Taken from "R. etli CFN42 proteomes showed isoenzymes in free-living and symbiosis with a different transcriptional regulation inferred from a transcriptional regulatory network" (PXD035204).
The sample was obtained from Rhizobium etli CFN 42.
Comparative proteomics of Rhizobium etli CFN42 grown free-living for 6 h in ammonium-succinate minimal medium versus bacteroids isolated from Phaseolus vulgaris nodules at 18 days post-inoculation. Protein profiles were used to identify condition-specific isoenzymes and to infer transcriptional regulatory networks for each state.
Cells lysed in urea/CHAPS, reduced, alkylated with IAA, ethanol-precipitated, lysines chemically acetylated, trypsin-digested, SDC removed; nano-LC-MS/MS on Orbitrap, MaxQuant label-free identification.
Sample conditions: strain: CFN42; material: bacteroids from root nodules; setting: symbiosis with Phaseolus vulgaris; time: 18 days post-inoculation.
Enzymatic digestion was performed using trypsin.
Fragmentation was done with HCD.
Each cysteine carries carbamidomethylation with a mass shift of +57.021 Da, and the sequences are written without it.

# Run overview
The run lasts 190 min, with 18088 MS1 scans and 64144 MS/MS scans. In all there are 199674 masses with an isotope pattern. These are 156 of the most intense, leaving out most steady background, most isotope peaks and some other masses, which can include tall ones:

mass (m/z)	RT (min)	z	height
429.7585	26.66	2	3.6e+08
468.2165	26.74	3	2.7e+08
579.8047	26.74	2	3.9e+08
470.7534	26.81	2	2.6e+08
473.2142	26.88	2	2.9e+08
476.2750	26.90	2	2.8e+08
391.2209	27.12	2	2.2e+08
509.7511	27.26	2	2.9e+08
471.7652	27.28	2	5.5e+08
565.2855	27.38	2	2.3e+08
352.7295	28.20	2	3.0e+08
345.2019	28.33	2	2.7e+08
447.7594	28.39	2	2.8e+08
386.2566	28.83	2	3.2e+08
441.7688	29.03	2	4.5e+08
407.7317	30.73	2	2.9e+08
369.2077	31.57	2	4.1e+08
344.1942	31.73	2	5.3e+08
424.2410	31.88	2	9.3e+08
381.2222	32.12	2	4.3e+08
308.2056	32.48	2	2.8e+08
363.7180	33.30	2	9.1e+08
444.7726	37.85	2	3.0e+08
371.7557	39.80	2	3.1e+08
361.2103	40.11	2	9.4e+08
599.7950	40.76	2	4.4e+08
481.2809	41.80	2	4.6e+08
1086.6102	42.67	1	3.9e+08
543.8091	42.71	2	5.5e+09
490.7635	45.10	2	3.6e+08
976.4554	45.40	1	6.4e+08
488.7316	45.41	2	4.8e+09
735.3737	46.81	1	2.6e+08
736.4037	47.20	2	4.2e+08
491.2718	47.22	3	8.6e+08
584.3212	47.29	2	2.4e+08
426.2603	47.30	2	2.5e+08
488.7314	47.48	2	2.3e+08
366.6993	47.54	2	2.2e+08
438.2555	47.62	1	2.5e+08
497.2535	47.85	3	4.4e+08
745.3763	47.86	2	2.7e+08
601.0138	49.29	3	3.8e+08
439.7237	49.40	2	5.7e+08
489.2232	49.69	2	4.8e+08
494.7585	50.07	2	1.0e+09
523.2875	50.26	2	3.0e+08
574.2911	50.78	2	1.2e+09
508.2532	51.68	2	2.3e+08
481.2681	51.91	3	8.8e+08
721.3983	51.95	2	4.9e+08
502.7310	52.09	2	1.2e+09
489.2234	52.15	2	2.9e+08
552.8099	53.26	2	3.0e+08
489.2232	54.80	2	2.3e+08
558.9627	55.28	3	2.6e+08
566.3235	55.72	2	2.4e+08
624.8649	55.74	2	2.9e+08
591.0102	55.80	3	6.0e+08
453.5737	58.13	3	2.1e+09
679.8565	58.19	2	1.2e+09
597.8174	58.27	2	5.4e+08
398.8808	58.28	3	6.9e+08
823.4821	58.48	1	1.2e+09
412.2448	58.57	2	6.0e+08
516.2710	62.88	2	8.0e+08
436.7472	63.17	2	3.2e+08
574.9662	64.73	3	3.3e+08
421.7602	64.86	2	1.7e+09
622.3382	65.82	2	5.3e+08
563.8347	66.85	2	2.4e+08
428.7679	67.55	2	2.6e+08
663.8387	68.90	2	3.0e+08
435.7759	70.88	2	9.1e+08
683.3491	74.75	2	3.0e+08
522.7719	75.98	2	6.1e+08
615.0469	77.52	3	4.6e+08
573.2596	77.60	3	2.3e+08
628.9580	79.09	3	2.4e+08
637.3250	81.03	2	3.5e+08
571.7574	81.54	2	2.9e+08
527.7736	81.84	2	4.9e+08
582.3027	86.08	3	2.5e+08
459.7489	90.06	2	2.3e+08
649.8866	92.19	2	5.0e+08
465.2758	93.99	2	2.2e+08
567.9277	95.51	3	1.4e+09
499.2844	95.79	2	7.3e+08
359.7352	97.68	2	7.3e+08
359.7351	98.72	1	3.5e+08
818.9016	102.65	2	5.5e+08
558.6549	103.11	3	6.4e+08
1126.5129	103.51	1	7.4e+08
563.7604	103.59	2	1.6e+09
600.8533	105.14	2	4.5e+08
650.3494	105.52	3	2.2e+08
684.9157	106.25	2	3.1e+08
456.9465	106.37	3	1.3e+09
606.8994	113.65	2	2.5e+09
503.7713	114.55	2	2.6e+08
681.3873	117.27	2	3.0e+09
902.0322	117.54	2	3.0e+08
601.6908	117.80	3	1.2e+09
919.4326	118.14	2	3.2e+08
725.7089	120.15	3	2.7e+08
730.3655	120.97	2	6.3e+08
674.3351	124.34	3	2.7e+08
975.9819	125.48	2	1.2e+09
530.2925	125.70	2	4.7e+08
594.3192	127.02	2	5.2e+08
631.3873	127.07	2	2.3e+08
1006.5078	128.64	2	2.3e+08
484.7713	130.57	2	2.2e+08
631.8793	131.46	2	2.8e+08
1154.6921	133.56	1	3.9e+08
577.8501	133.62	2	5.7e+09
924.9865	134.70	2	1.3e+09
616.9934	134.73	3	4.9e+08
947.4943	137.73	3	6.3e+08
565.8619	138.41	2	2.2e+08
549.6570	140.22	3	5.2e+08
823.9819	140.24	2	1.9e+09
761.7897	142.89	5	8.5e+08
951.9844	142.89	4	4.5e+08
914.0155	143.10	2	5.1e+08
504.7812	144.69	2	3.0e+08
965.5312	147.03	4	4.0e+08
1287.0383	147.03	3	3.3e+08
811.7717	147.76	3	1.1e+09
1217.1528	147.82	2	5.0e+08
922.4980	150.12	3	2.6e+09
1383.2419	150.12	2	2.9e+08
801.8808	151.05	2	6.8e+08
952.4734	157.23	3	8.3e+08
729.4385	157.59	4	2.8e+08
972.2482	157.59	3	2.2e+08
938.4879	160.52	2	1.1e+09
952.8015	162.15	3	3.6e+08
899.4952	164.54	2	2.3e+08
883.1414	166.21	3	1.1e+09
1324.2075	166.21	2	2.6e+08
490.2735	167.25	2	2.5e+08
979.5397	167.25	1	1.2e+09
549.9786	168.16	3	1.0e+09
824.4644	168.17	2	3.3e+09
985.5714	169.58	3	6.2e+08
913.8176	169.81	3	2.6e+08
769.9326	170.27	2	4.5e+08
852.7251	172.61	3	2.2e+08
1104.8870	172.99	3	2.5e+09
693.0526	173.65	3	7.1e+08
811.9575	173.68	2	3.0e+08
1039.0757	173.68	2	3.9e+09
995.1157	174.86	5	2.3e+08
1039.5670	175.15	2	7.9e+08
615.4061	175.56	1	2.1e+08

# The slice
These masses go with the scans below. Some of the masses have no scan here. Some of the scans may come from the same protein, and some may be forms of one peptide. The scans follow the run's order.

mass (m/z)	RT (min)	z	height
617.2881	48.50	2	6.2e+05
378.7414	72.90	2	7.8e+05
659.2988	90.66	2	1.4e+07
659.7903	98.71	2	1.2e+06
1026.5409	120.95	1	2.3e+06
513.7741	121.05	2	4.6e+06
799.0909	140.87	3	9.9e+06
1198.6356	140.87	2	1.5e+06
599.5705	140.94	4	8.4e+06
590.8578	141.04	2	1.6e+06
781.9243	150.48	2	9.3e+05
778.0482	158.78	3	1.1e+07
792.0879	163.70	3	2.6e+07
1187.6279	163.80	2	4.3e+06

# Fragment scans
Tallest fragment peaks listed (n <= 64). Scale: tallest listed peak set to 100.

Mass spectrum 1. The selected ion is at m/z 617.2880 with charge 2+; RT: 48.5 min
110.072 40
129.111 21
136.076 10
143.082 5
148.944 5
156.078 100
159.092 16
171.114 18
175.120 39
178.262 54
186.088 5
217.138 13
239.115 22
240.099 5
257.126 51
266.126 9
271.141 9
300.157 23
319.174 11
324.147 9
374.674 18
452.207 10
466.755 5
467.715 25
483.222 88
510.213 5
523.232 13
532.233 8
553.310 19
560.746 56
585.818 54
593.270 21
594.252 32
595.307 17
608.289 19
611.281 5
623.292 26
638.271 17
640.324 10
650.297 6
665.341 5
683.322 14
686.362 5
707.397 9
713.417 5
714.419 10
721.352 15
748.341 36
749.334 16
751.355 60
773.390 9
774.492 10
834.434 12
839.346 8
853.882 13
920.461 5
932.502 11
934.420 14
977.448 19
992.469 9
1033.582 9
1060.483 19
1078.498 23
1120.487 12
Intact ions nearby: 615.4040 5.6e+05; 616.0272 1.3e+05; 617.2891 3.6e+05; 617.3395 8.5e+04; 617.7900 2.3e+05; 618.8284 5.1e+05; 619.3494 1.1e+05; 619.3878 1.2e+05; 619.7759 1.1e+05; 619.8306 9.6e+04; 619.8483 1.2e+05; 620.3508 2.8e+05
Ranked matches:
- IGEWHQPETH	0.99
Protein: UDP-glucose 4-epimerase (galE3, Q2K357)
Labelled peaks: y1 at 156.078 | y2 at 257.126 | y4 at 483.222 | y5 at 611.281 | y6 at 748.341 | y6++ at 374.674 | y7 at 934.420 | y7++ at 467.715 | y8++ at 532.233 | y9 at 1120.487 | y9++ at 560.746 | b2 at 171.114 | b3 at 300.157 | b5 at 623.292 | b6 at 751.355 | b8 at 977.448 | b9 at 1078.498 | y2-H2O at 239.115 | y5-H2O at 593.270 | y5-NH3 at 594.252 | y8-H2O++ at 523.232 | b9-H2O at 1060.483 | precursor-H2O++ at 608.289 | int HQ at 266.126 | int WH at 324.147 | int WHQ at 452.207 | int GEWH at 510.213 | Imm-H at 110.072 | Imm-W at 159.092

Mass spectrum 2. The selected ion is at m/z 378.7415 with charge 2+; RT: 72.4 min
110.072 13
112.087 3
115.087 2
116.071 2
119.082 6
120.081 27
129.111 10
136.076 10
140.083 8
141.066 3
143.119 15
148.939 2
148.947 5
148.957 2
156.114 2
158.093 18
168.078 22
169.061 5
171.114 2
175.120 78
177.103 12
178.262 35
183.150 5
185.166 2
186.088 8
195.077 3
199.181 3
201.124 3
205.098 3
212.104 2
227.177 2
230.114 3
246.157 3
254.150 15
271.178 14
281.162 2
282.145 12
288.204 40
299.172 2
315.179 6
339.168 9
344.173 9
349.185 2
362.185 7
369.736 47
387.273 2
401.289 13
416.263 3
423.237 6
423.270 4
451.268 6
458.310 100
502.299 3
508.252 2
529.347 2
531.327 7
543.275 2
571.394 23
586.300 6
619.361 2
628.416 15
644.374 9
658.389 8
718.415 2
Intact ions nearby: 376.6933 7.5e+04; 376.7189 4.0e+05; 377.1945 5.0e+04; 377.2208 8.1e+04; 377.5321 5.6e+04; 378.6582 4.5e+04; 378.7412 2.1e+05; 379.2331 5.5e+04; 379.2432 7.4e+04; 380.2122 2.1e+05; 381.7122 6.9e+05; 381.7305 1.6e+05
Ranked matches:
- QGIGILR	0.99
Protein: Hypothetical conserved protein (RHE_CH00007, Q2KE95)
Labelled peaks: y1 at 175.120 | y2 at 288.204 | y3 at 401.289 | y4 at 458.310 | y5 at 571.394 | y6 at 628.416 | b2 at 186.088 | b3 at 299.172 | b2-H2O at 168.078 | b2-NH3 at 169.061 | b3-H2O at 281.162 | b3-NH3 at 282.145 | b4-NH3 at 339.168 | b5-H2O at 451.268 | a2 at 158.093 | a3 at 271.178 | precursor-H2O++ at 369.736 | int GI-CO at 143.119 | int GI at 171.114 | int IL-CO at 199.181 | int IL at 227.177 | Imm-R-NH3 at 112.087

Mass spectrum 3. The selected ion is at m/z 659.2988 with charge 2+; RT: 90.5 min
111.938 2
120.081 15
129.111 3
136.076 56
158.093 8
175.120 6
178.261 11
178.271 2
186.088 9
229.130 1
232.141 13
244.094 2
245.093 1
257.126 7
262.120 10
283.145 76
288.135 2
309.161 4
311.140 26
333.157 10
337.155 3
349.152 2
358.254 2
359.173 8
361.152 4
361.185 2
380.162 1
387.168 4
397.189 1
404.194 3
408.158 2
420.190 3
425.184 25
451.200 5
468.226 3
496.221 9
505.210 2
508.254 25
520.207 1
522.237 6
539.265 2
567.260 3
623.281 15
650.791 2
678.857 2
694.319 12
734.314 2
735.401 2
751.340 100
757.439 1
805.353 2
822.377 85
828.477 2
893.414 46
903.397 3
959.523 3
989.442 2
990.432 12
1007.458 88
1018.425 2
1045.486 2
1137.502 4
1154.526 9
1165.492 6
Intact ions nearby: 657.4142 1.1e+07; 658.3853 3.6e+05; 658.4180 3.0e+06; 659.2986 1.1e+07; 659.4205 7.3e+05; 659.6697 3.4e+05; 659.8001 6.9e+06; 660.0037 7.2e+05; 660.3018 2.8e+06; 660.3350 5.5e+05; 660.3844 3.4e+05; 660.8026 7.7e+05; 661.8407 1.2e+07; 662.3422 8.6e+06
Ranked matches:
- YFNAAGADFEGR	0.99
Protein: UDP-glucose 4-epimerase (galE3, Q2K357)
Labelled peaks: y1 at 175.120 | y2 at 232.141 | y3 at 361.185 | y4 at 508.254 | y5 at 623.281 | y6 at 694.319 | y7 at 751.340 | y8 at 822.377 | y9 at 893.414 | y10 at 1007.458 | y11 at 1154.526 | b2 at 311.140 | b3 at 425.184 | b4 at 496.221 | b5 at 567.260 | y1-NH3 at 158.093 | y7-NH3 at 734.314 | y8-NH3 at 805.353 | y10-H2O at 989.442 | y10-NH3 at 990.432 | y11-NH3 at 1137.502 | b3-NH3 at 408.158 | a2 at 283.145 | a3 at 397.189 | a4 at 468.226 | a5 at 539.265 | precursor-NH3++ at 650.791 | int NA at 186.088 | int GAD at 244.094 | int NAA at 257.126 | int FN at 262.120 | int FNA at 333.157 | int FNAA at 404.194 | Imm-F at 120.081 | Imm-Y at 136.076

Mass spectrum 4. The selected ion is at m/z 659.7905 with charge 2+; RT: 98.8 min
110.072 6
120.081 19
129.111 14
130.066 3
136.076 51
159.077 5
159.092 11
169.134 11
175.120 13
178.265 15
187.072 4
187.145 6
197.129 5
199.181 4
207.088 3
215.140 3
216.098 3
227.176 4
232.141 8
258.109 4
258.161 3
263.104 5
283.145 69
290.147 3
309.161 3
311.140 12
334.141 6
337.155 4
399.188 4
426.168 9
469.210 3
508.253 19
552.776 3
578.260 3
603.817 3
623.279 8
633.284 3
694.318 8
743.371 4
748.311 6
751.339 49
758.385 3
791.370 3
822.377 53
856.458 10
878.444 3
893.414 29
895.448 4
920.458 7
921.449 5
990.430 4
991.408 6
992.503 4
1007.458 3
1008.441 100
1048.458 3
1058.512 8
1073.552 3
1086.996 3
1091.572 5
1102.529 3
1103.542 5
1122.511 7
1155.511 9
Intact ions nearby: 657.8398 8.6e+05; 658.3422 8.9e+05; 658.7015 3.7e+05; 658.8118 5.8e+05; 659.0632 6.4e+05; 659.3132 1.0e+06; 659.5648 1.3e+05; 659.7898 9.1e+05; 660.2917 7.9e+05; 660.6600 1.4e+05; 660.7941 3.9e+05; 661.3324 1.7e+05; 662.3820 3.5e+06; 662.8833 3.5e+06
Relative to scan 3, this peptide measures about 0.98 Da heavier. Shared peaks include that scan's y1, y2, y4, y5, y6, y7, y8 and y9. Shifted by that mass: that scan's b3 to 426.168, y10 to 1008.441, y11 to 1155.511.
Ranked matches:
- YFN(deam)AAGADFEGR	0.99
Protein: UDP-glucose 4-epimerase (galE3, Q2K357)
Labelled peaks: y1 at 175.120 | y2 at 232.141 | y4 at 508.253 | y5 at 623.279 | y6 at 694.318 | y7 at 751.339 | y8 at 822.377 | y9 at 893.414 | y10 at 1008.441 | y11 at 1155.511 | y11++ at 578.260 | b2 at 311.140 | b3 at 426.168 | y10-H2O at 990.430 | y10-NH3 at 991.408 | a2 at 283.145 | int N(deam)A-CO at 159.077 | int N(deam)A at 187.072 | int N(deam)AA at 258.109 | int FN(deam) at 263.104 | int FN(deam)A at 334.141 | Imm-F at 120.081 | Imm-Y at 136.076

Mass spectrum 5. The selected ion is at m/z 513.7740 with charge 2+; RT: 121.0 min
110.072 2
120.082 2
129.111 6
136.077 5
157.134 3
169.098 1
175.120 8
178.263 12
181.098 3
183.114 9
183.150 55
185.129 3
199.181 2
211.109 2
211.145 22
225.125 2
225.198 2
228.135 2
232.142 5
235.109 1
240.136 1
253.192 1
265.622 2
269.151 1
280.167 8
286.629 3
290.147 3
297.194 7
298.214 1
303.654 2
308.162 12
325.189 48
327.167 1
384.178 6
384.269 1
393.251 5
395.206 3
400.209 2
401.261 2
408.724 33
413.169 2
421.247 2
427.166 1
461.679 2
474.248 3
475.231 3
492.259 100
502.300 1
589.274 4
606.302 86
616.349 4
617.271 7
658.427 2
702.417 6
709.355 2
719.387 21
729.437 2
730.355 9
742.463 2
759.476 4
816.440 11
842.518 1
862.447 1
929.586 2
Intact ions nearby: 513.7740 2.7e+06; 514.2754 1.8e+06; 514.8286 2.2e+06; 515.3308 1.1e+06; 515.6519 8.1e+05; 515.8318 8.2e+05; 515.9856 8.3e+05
Ranked matches:
- (pyro)-QVPINPYGR	0.99
Protein: UDP-glucose 4-epimerase (galE3, Q2K357)
Labelled peaks: y1 at 175.120 | y2 at 232.142 | y3 at 395.206 | y4 at 492.259 | y5 at 606.302 | y5++ at 303.654 | y6 at 719.387 | y7 at 816.440 | y7++ at 408.724 | b2 at 211.109 | b3 at 308.162 | b4 at 421.247 | y4-H2O at 474.248 | y4-NH3 at 475.231 | y5-NH3 at 589.274 | y7-NH3++ at 400.209 | a2 at 183.114 | a3 at 280.167 | a4 at 393.251 | int PI-CO at 183.150 | int PI at 211.145 | int IN at 228.135 | int PIN at 325.189 | Imm-Y at 136.077

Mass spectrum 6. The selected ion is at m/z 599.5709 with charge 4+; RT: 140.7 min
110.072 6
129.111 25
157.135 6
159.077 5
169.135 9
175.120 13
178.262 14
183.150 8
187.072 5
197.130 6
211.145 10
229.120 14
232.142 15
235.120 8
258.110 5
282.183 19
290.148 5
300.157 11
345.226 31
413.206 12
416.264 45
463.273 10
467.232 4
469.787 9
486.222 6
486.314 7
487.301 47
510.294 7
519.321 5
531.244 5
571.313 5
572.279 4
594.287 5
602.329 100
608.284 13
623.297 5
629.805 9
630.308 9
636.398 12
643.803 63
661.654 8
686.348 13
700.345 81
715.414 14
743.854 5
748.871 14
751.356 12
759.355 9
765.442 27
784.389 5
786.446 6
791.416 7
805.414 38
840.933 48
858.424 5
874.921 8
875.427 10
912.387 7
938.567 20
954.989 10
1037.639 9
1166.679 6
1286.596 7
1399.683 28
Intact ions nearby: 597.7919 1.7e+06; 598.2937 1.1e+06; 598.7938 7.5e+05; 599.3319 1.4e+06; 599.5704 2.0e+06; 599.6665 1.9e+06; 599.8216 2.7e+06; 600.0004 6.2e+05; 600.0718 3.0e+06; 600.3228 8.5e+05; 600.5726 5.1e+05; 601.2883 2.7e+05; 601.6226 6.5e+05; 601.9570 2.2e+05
Compared with scan 1, this peptide measures about 1161.69 Da heavier. Recurring here: that scan's b3, b5 and b6.
Ranked matches:
- IGEWHQPETHAIPLAIDAALGR	0.99
Protein: UDP-glucose 4-epimerase (galE3, Q2K357)
Labelled peaks: y1 at 175.120 | y2 at 232.142 | y3 at 345.226 | y4 at 416.264 | y5 at 487.301 | y6 at 602.329 | y7 at 715.414 | y8 at 786.446 | b3 at 300.157 | b5 at 623.297 | b6 at 751.356 | b10++ at 608.284 | b11 at 1286.596 | b11++ at 643.803 | b12 at 1399.683 | b12++ at 700.345 | b12+++ at 467.232 | b13++ at 748.871 | b14++ at 805.414 | b15++ at 840.933 | b17++ at 954.989 | b9-NH3++ at 531.244 | int GE-CO at 159.077 | int IP-CO at 183.150 | int GE at 187.072 | int IP at 211.145 | int ID at 229.120 | int DAA at 258.110 | int AIP at 282.183 | int PLAID at 510.294 | Imm-H at 110.072

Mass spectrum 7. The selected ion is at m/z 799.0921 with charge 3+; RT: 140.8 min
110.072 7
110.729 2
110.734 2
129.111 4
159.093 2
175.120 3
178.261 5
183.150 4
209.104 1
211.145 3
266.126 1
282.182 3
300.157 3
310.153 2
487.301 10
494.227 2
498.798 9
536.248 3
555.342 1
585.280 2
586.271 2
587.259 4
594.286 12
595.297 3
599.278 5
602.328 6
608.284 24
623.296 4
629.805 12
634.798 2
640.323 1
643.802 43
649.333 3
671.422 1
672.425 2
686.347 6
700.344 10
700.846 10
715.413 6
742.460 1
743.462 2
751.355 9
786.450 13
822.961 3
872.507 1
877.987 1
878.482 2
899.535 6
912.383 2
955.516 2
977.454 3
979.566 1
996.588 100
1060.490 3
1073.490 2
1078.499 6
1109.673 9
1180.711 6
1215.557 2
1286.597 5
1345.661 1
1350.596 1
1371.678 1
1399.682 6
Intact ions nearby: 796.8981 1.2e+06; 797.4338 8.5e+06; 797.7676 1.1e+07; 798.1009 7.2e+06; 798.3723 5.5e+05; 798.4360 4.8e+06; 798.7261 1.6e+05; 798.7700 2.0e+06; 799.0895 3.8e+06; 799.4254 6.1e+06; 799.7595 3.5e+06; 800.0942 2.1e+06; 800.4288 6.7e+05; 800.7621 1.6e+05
The same neutral mass as scan 6, in a different charge state and at about the same time. The peaks in common include that scan's b11++, b12, b12++, y1, y5, y6, y7 and y8.
Ranked matches:
- IGEWHQPETHAIPLAIDAALGR	0.99
Protein: UDP-glucose 4-epimerase (galE3, Q2K357)
Labelled peaks: y1 at 175.120 | y5 at 487.301 | y6 at 602.328 | y7 at 715.413 | y8 at 786.450 | y9 at 899.535 | y10 at 996.588 | y10++ at 498.798 | y11 at 1109.673 | y11++ at 555.342 | y12 at 1180.711 | y16++ at 822.961 | y18++ at 955.516 | b3 at 300.157 | b5 at 623.296 | b6 at 751.355 | b8 at 977.454 | b9 at 1078.499 | b10 at 1215.557 | b10++ at 608.284 | b11 at 1286.597 | b11++ at 643.802 | b12 at 1399.682 | b12++ at 700.344 | y10-NH3 at 979.566 | y17-H2O++ at 877.987 | y17-NH3++ at 878.482 | b9-H2O at 1060.490 | b10-H2O++ at 599.278 | b11-H2O++ at 634.798 | a5 at 595.297 | a12 at 1371.678 | int IP-CO at 183.150 | int HA at 209.104 | int IP at 211.145 | int HQ at 266.126 | int AIP at 282.182 | int THA at 310.153 | int PETHA at 536.248 | int PETHAI at 649.333 | Imm-H at 110.072 | Imm-W at 159.093 | b12++ iso1 at 700.846

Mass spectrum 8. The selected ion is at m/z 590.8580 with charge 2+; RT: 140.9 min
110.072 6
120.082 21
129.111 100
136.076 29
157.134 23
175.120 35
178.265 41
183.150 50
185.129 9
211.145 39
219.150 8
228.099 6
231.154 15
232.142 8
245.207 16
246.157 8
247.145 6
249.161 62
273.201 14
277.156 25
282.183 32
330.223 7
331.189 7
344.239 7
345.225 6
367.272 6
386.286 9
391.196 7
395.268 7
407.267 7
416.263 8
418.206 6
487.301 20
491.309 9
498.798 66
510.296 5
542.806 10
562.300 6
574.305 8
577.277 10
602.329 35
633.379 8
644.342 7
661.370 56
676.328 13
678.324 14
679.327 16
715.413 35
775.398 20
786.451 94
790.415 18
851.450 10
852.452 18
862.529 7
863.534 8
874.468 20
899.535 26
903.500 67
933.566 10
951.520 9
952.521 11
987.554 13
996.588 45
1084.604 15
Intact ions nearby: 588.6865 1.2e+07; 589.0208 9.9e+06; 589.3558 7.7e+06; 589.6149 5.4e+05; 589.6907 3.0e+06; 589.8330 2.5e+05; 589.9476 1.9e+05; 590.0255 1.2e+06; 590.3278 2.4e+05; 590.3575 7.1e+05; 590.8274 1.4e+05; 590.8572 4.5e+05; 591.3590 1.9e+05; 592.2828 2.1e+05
Relative to scan 7, this peptide measures about 1214.55 Da lighter. The peaks in common include scan 7's y1, y5, y6, y7, y8, y9, y10 and y10++. Shifted by that mass: scan 7's b12 to 185.129 (b2 here).
Ranked matches:
- AIPLAIDAALGR	0.99
Protein: UDP-glucose 4-epimerase (galE3, Q2K357)
Labelled peaks: y1 at 175.120 | y2 at 232.142 | y3 at 345.225 | y4 at 416.263 | y5 at 487.301 | y6 at 602.329 | y7 at 715.413 | y8 at 786.451 | y9 at 899.535 | y10 at 996.588 | y10++ at 498.798 | b2 at 185.129 | b3 at 282.183 | b4 at 395.268 | a2 at 157.134 | a4 at 367.272 | int PLAID at 510.296

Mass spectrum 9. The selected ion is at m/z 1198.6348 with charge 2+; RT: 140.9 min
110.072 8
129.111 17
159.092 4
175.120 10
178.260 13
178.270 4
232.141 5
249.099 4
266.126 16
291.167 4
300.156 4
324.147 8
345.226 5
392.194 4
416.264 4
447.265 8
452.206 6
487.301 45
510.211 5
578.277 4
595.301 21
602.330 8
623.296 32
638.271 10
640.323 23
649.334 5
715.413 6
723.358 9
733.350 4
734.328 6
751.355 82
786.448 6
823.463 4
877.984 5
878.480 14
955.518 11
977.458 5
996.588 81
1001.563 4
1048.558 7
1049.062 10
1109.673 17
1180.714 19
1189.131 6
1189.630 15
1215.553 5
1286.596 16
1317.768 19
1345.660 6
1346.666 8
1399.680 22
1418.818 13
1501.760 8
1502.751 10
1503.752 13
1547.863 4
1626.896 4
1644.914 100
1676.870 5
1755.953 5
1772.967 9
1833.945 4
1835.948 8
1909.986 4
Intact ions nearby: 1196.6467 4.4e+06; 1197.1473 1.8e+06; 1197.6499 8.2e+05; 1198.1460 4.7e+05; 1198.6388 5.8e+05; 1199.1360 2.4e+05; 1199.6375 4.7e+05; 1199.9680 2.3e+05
Ranked matches:
- IGEWHQPETHAIPLAIDAALGR picked at isotope +1	0.99
Protein: UDP-glucose 4-epimerase (galE3, Q2K357)
Labelled peaks: y1 at 175.120 | y2 at 232.141 | y3 at 345.226 | y4 at 416.264 | y5 at 487.301 | y6 at 602.330 | y7 at 715.413 | y8 at 786.448 | y10 at 996.588 | y11 at 1109.673 | y12 at 1180.714 | y13 at 1317.768 | y14 at 1418.818 | y15 at 1547.863 | y16 at 1644.914 | y17 at 1772.967 | y18++ at 955.518 | y19++ at 1048.558 | b3 at 300.156 | b5 at 623.296 | b6 at 751.355 | b8 at 977.458 | b10 at 1215.553 | b11 at 1286.596 | b12 at 1399.680 | y16-H2O at 1626.896 | y17-NH3 at 1755.953 | y17-H2O++ at 877.984 | y17-NH3++ at 878.480 | b6-H2O at 733.350 | b6-NH3 at 734.328 | a5 at 595.301 | a6 at 723.358 | precursor-H2O++ at 1189.131 | precursor-NH3++ at 1189.630 | int HQ at 266.126 | int WH at 324.147 | int WHQ at 452.206 | int GEWH at 510.211 | int PETHAI at 649.334 | Imm-H at 110.072 | Imm-W at 159.092 | y19++ iso1 at 1049.062

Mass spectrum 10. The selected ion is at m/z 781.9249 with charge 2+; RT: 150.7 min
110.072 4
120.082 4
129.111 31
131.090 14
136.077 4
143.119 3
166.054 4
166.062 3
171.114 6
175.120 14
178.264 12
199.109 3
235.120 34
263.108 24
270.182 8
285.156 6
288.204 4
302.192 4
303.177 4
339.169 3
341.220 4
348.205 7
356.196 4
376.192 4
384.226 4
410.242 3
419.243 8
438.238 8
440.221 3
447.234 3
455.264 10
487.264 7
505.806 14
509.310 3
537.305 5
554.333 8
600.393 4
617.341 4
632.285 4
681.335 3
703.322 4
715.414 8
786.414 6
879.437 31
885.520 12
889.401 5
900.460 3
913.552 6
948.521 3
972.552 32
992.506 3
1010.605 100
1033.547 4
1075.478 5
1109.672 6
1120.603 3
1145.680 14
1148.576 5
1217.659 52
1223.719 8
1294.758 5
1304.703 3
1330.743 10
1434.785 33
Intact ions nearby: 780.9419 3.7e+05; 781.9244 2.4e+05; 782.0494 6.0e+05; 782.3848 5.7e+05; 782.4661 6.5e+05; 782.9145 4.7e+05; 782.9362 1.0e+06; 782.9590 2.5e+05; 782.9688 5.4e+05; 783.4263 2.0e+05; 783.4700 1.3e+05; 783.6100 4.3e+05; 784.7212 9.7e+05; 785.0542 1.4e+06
Ranked matches: unknown
Part of the spectrum fits: AVVANVPPLAGLSLSR (2+), giving b2 at 171.114 | y1 at 175.120 | b3 at 270.182 | b4 at 341.220 | b5 at 455.264 | b6 at 554.333 | y9 at 913.552 | y10 at 1010.605 | y11 at 1109.672

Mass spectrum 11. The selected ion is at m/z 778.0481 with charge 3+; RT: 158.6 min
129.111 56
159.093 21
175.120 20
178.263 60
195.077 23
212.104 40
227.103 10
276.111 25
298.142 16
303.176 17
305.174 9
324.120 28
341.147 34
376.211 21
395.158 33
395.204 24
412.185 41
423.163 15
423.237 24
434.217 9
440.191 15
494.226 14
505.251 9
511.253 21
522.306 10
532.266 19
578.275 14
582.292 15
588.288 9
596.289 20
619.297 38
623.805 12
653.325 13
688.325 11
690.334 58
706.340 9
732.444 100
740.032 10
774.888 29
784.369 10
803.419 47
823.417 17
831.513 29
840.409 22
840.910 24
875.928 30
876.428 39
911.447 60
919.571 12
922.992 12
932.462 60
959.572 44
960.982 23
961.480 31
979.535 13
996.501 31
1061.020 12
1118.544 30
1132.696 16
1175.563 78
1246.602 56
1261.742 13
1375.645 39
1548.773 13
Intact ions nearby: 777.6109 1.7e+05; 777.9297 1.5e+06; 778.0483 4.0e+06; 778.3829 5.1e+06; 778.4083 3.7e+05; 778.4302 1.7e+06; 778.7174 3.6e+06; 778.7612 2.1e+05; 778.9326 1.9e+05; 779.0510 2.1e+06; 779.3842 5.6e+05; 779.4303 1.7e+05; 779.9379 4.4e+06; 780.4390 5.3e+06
Ranked matches: unknown

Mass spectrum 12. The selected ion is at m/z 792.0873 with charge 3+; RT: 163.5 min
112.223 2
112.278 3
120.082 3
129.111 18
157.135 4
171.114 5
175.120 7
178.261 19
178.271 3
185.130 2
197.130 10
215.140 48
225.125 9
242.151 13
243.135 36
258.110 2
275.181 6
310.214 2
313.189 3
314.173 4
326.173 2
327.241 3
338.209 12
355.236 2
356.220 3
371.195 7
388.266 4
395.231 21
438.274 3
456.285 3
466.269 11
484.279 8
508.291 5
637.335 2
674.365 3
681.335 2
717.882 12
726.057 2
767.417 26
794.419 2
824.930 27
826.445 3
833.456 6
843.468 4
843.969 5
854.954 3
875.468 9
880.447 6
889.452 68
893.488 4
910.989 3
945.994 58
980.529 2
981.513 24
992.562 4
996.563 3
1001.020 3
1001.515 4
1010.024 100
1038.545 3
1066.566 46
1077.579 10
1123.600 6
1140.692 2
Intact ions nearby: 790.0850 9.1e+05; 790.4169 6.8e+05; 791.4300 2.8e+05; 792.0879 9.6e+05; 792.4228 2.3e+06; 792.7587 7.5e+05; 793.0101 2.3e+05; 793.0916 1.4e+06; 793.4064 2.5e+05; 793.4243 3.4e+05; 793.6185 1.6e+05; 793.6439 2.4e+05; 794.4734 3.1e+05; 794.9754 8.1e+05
Ranked matches:
- ELLGAIEDVSNRPFPVEYIGR	0.99
Protein: UDP-glucose 4-epimerase (galE3, Q2K357)
Labelled peaks: y1 at 175.120 | y4 at 508.291 | y5 at 637.335 | y7 at 833.456 | y8 at 980.529 | y9 at 1077.579 | y11++ at 674.365 | y12++ at 717.882 | y13++ at 767.417 | y14++ at 824.930 | y15++ at 889.452 | y16++ at 945.994 | y17++ at 981.513 | y18++ at 1010.024 | y19++ at 1066.566 | b2 at 243.135 | b3 at 356.220 | b5 at 484.279 | y15-H2O++ at 880.447 | y18-H2O++ at 1001.020 | y18-NH3++ at 1001.515 | b2-H2O at 225.125 | b3-H2O at 338.209 | b4-H2O at 395.231 | b5-H2O at 466.269 | a2 at 215.140 | a5 at 456.285 | int AI-CO at 157.135 | int LG at 171.114 | int AI at 185.130 | int PV at 197.130 | int LGA at 242.151 | int AIE at 314.173 | int PVE at 326.173 | int LLGA at 355.236 | int GAIE at 371.195 | Imm-F at 120.082

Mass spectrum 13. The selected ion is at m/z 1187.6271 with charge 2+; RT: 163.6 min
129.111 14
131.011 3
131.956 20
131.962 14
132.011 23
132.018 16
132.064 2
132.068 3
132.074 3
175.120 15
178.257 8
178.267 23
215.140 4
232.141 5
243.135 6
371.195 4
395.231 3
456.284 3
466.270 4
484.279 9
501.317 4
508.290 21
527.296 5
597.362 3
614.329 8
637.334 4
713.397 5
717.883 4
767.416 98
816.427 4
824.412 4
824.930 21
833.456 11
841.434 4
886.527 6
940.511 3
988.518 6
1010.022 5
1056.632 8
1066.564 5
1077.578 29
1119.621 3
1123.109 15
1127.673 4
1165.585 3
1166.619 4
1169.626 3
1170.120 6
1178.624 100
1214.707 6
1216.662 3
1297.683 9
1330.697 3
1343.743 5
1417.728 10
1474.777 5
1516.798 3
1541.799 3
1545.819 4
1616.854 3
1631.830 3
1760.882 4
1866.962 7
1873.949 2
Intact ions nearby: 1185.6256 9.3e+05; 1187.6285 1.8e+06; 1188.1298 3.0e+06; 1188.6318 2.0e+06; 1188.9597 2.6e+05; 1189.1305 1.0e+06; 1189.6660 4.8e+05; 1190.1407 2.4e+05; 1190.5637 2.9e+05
Same neutral mass as scan 12, in a different charge state and at about the same time. The peaks in common include scan 12's y5, y7, y9, y12++, y13++, y14++, y18++ and y19++.
Ranked matches:
- ELLGAIEDVSNRPFPVEYIGR	0.99
Protein: UDP-glucose 4-epimerase (galE3, Q2K357)
Labelled peaks: y1 at 175.120 | y2 at 232.141 | y4 at 508.290 | y5 at 637.334 | y7 at 833.456 | y9 at 1077.578 | y12++ at 717.883 | y13++ at 767.416 | y14++ at 824.930 | y18++ at 1010.022 | y19++ at 1066.564 | y20++ at 1123.109 | b2 at 243.135 | b5 at 484.279 | b6 at 597.362 | b8 at 841.434 | b9 at 940.511 | b12 at 1297.683 | b14 at 1541.799 | b17 at 1866.962 | y7-NH3 at 816.427 | y10-NH3 at 1216.662 | y11-NH3 at 1330.697 | y12-NH3 at 1417.728 | y13-NH3 at 1516.798 | y14-NH3 at 1631.830 | y15-NH3 at 1760.882 | y16-NH3 at 1873.949 | b4-H2O at 395.231 | b5-H2O at 466.270 | a2 at 215.140 | a5 at 456.284 | precursor-H2O++ at 1178.624 | int GAIE at 371.195

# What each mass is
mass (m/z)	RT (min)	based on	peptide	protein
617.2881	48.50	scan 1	IGEWHQPETH	galE3
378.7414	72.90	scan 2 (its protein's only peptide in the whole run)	QGIGILR	Hypothetical conserved protein (Q2KE95) (rests on one peptide)
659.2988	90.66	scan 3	YFNAAGADFEGR	galE3
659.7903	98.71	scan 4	YFN(deam)AAGADFEGR	galE3
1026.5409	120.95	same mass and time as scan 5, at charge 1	(pyro)-QVPINPYGR	galE3
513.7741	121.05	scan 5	(pyro)-QVPINPYGR	galE3
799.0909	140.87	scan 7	IGEWHQPETHAIPLAIDAALGR	galE3
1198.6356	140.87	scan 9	IGEWHQPETHAIPLAIDAALGR picked at isotope +1	galE3
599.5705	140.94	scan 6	IGEWHQPETHAIPLAIDAALGR	galE3
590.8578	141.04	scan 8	AIPLAIDAALGR	galE3
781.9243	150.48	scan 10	unlabelled	-
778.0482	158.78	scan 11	unlabelled	-
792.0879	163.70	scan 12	ELLGAIEDVSNRPFPVEYIGR	galE3
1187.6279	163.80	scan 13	ELLGAIEDVSNRPFPVEYIGR	galE3

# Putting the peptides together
- Scans 1, 3, 4, 5, 6, 7, 8, 9, 12 and 13: 6 peptides of UDP-glucose 4-epimerase (galE3, Q2K357). These scans cover residues 137-145, 170-203 and 263-283 of its 327 residues.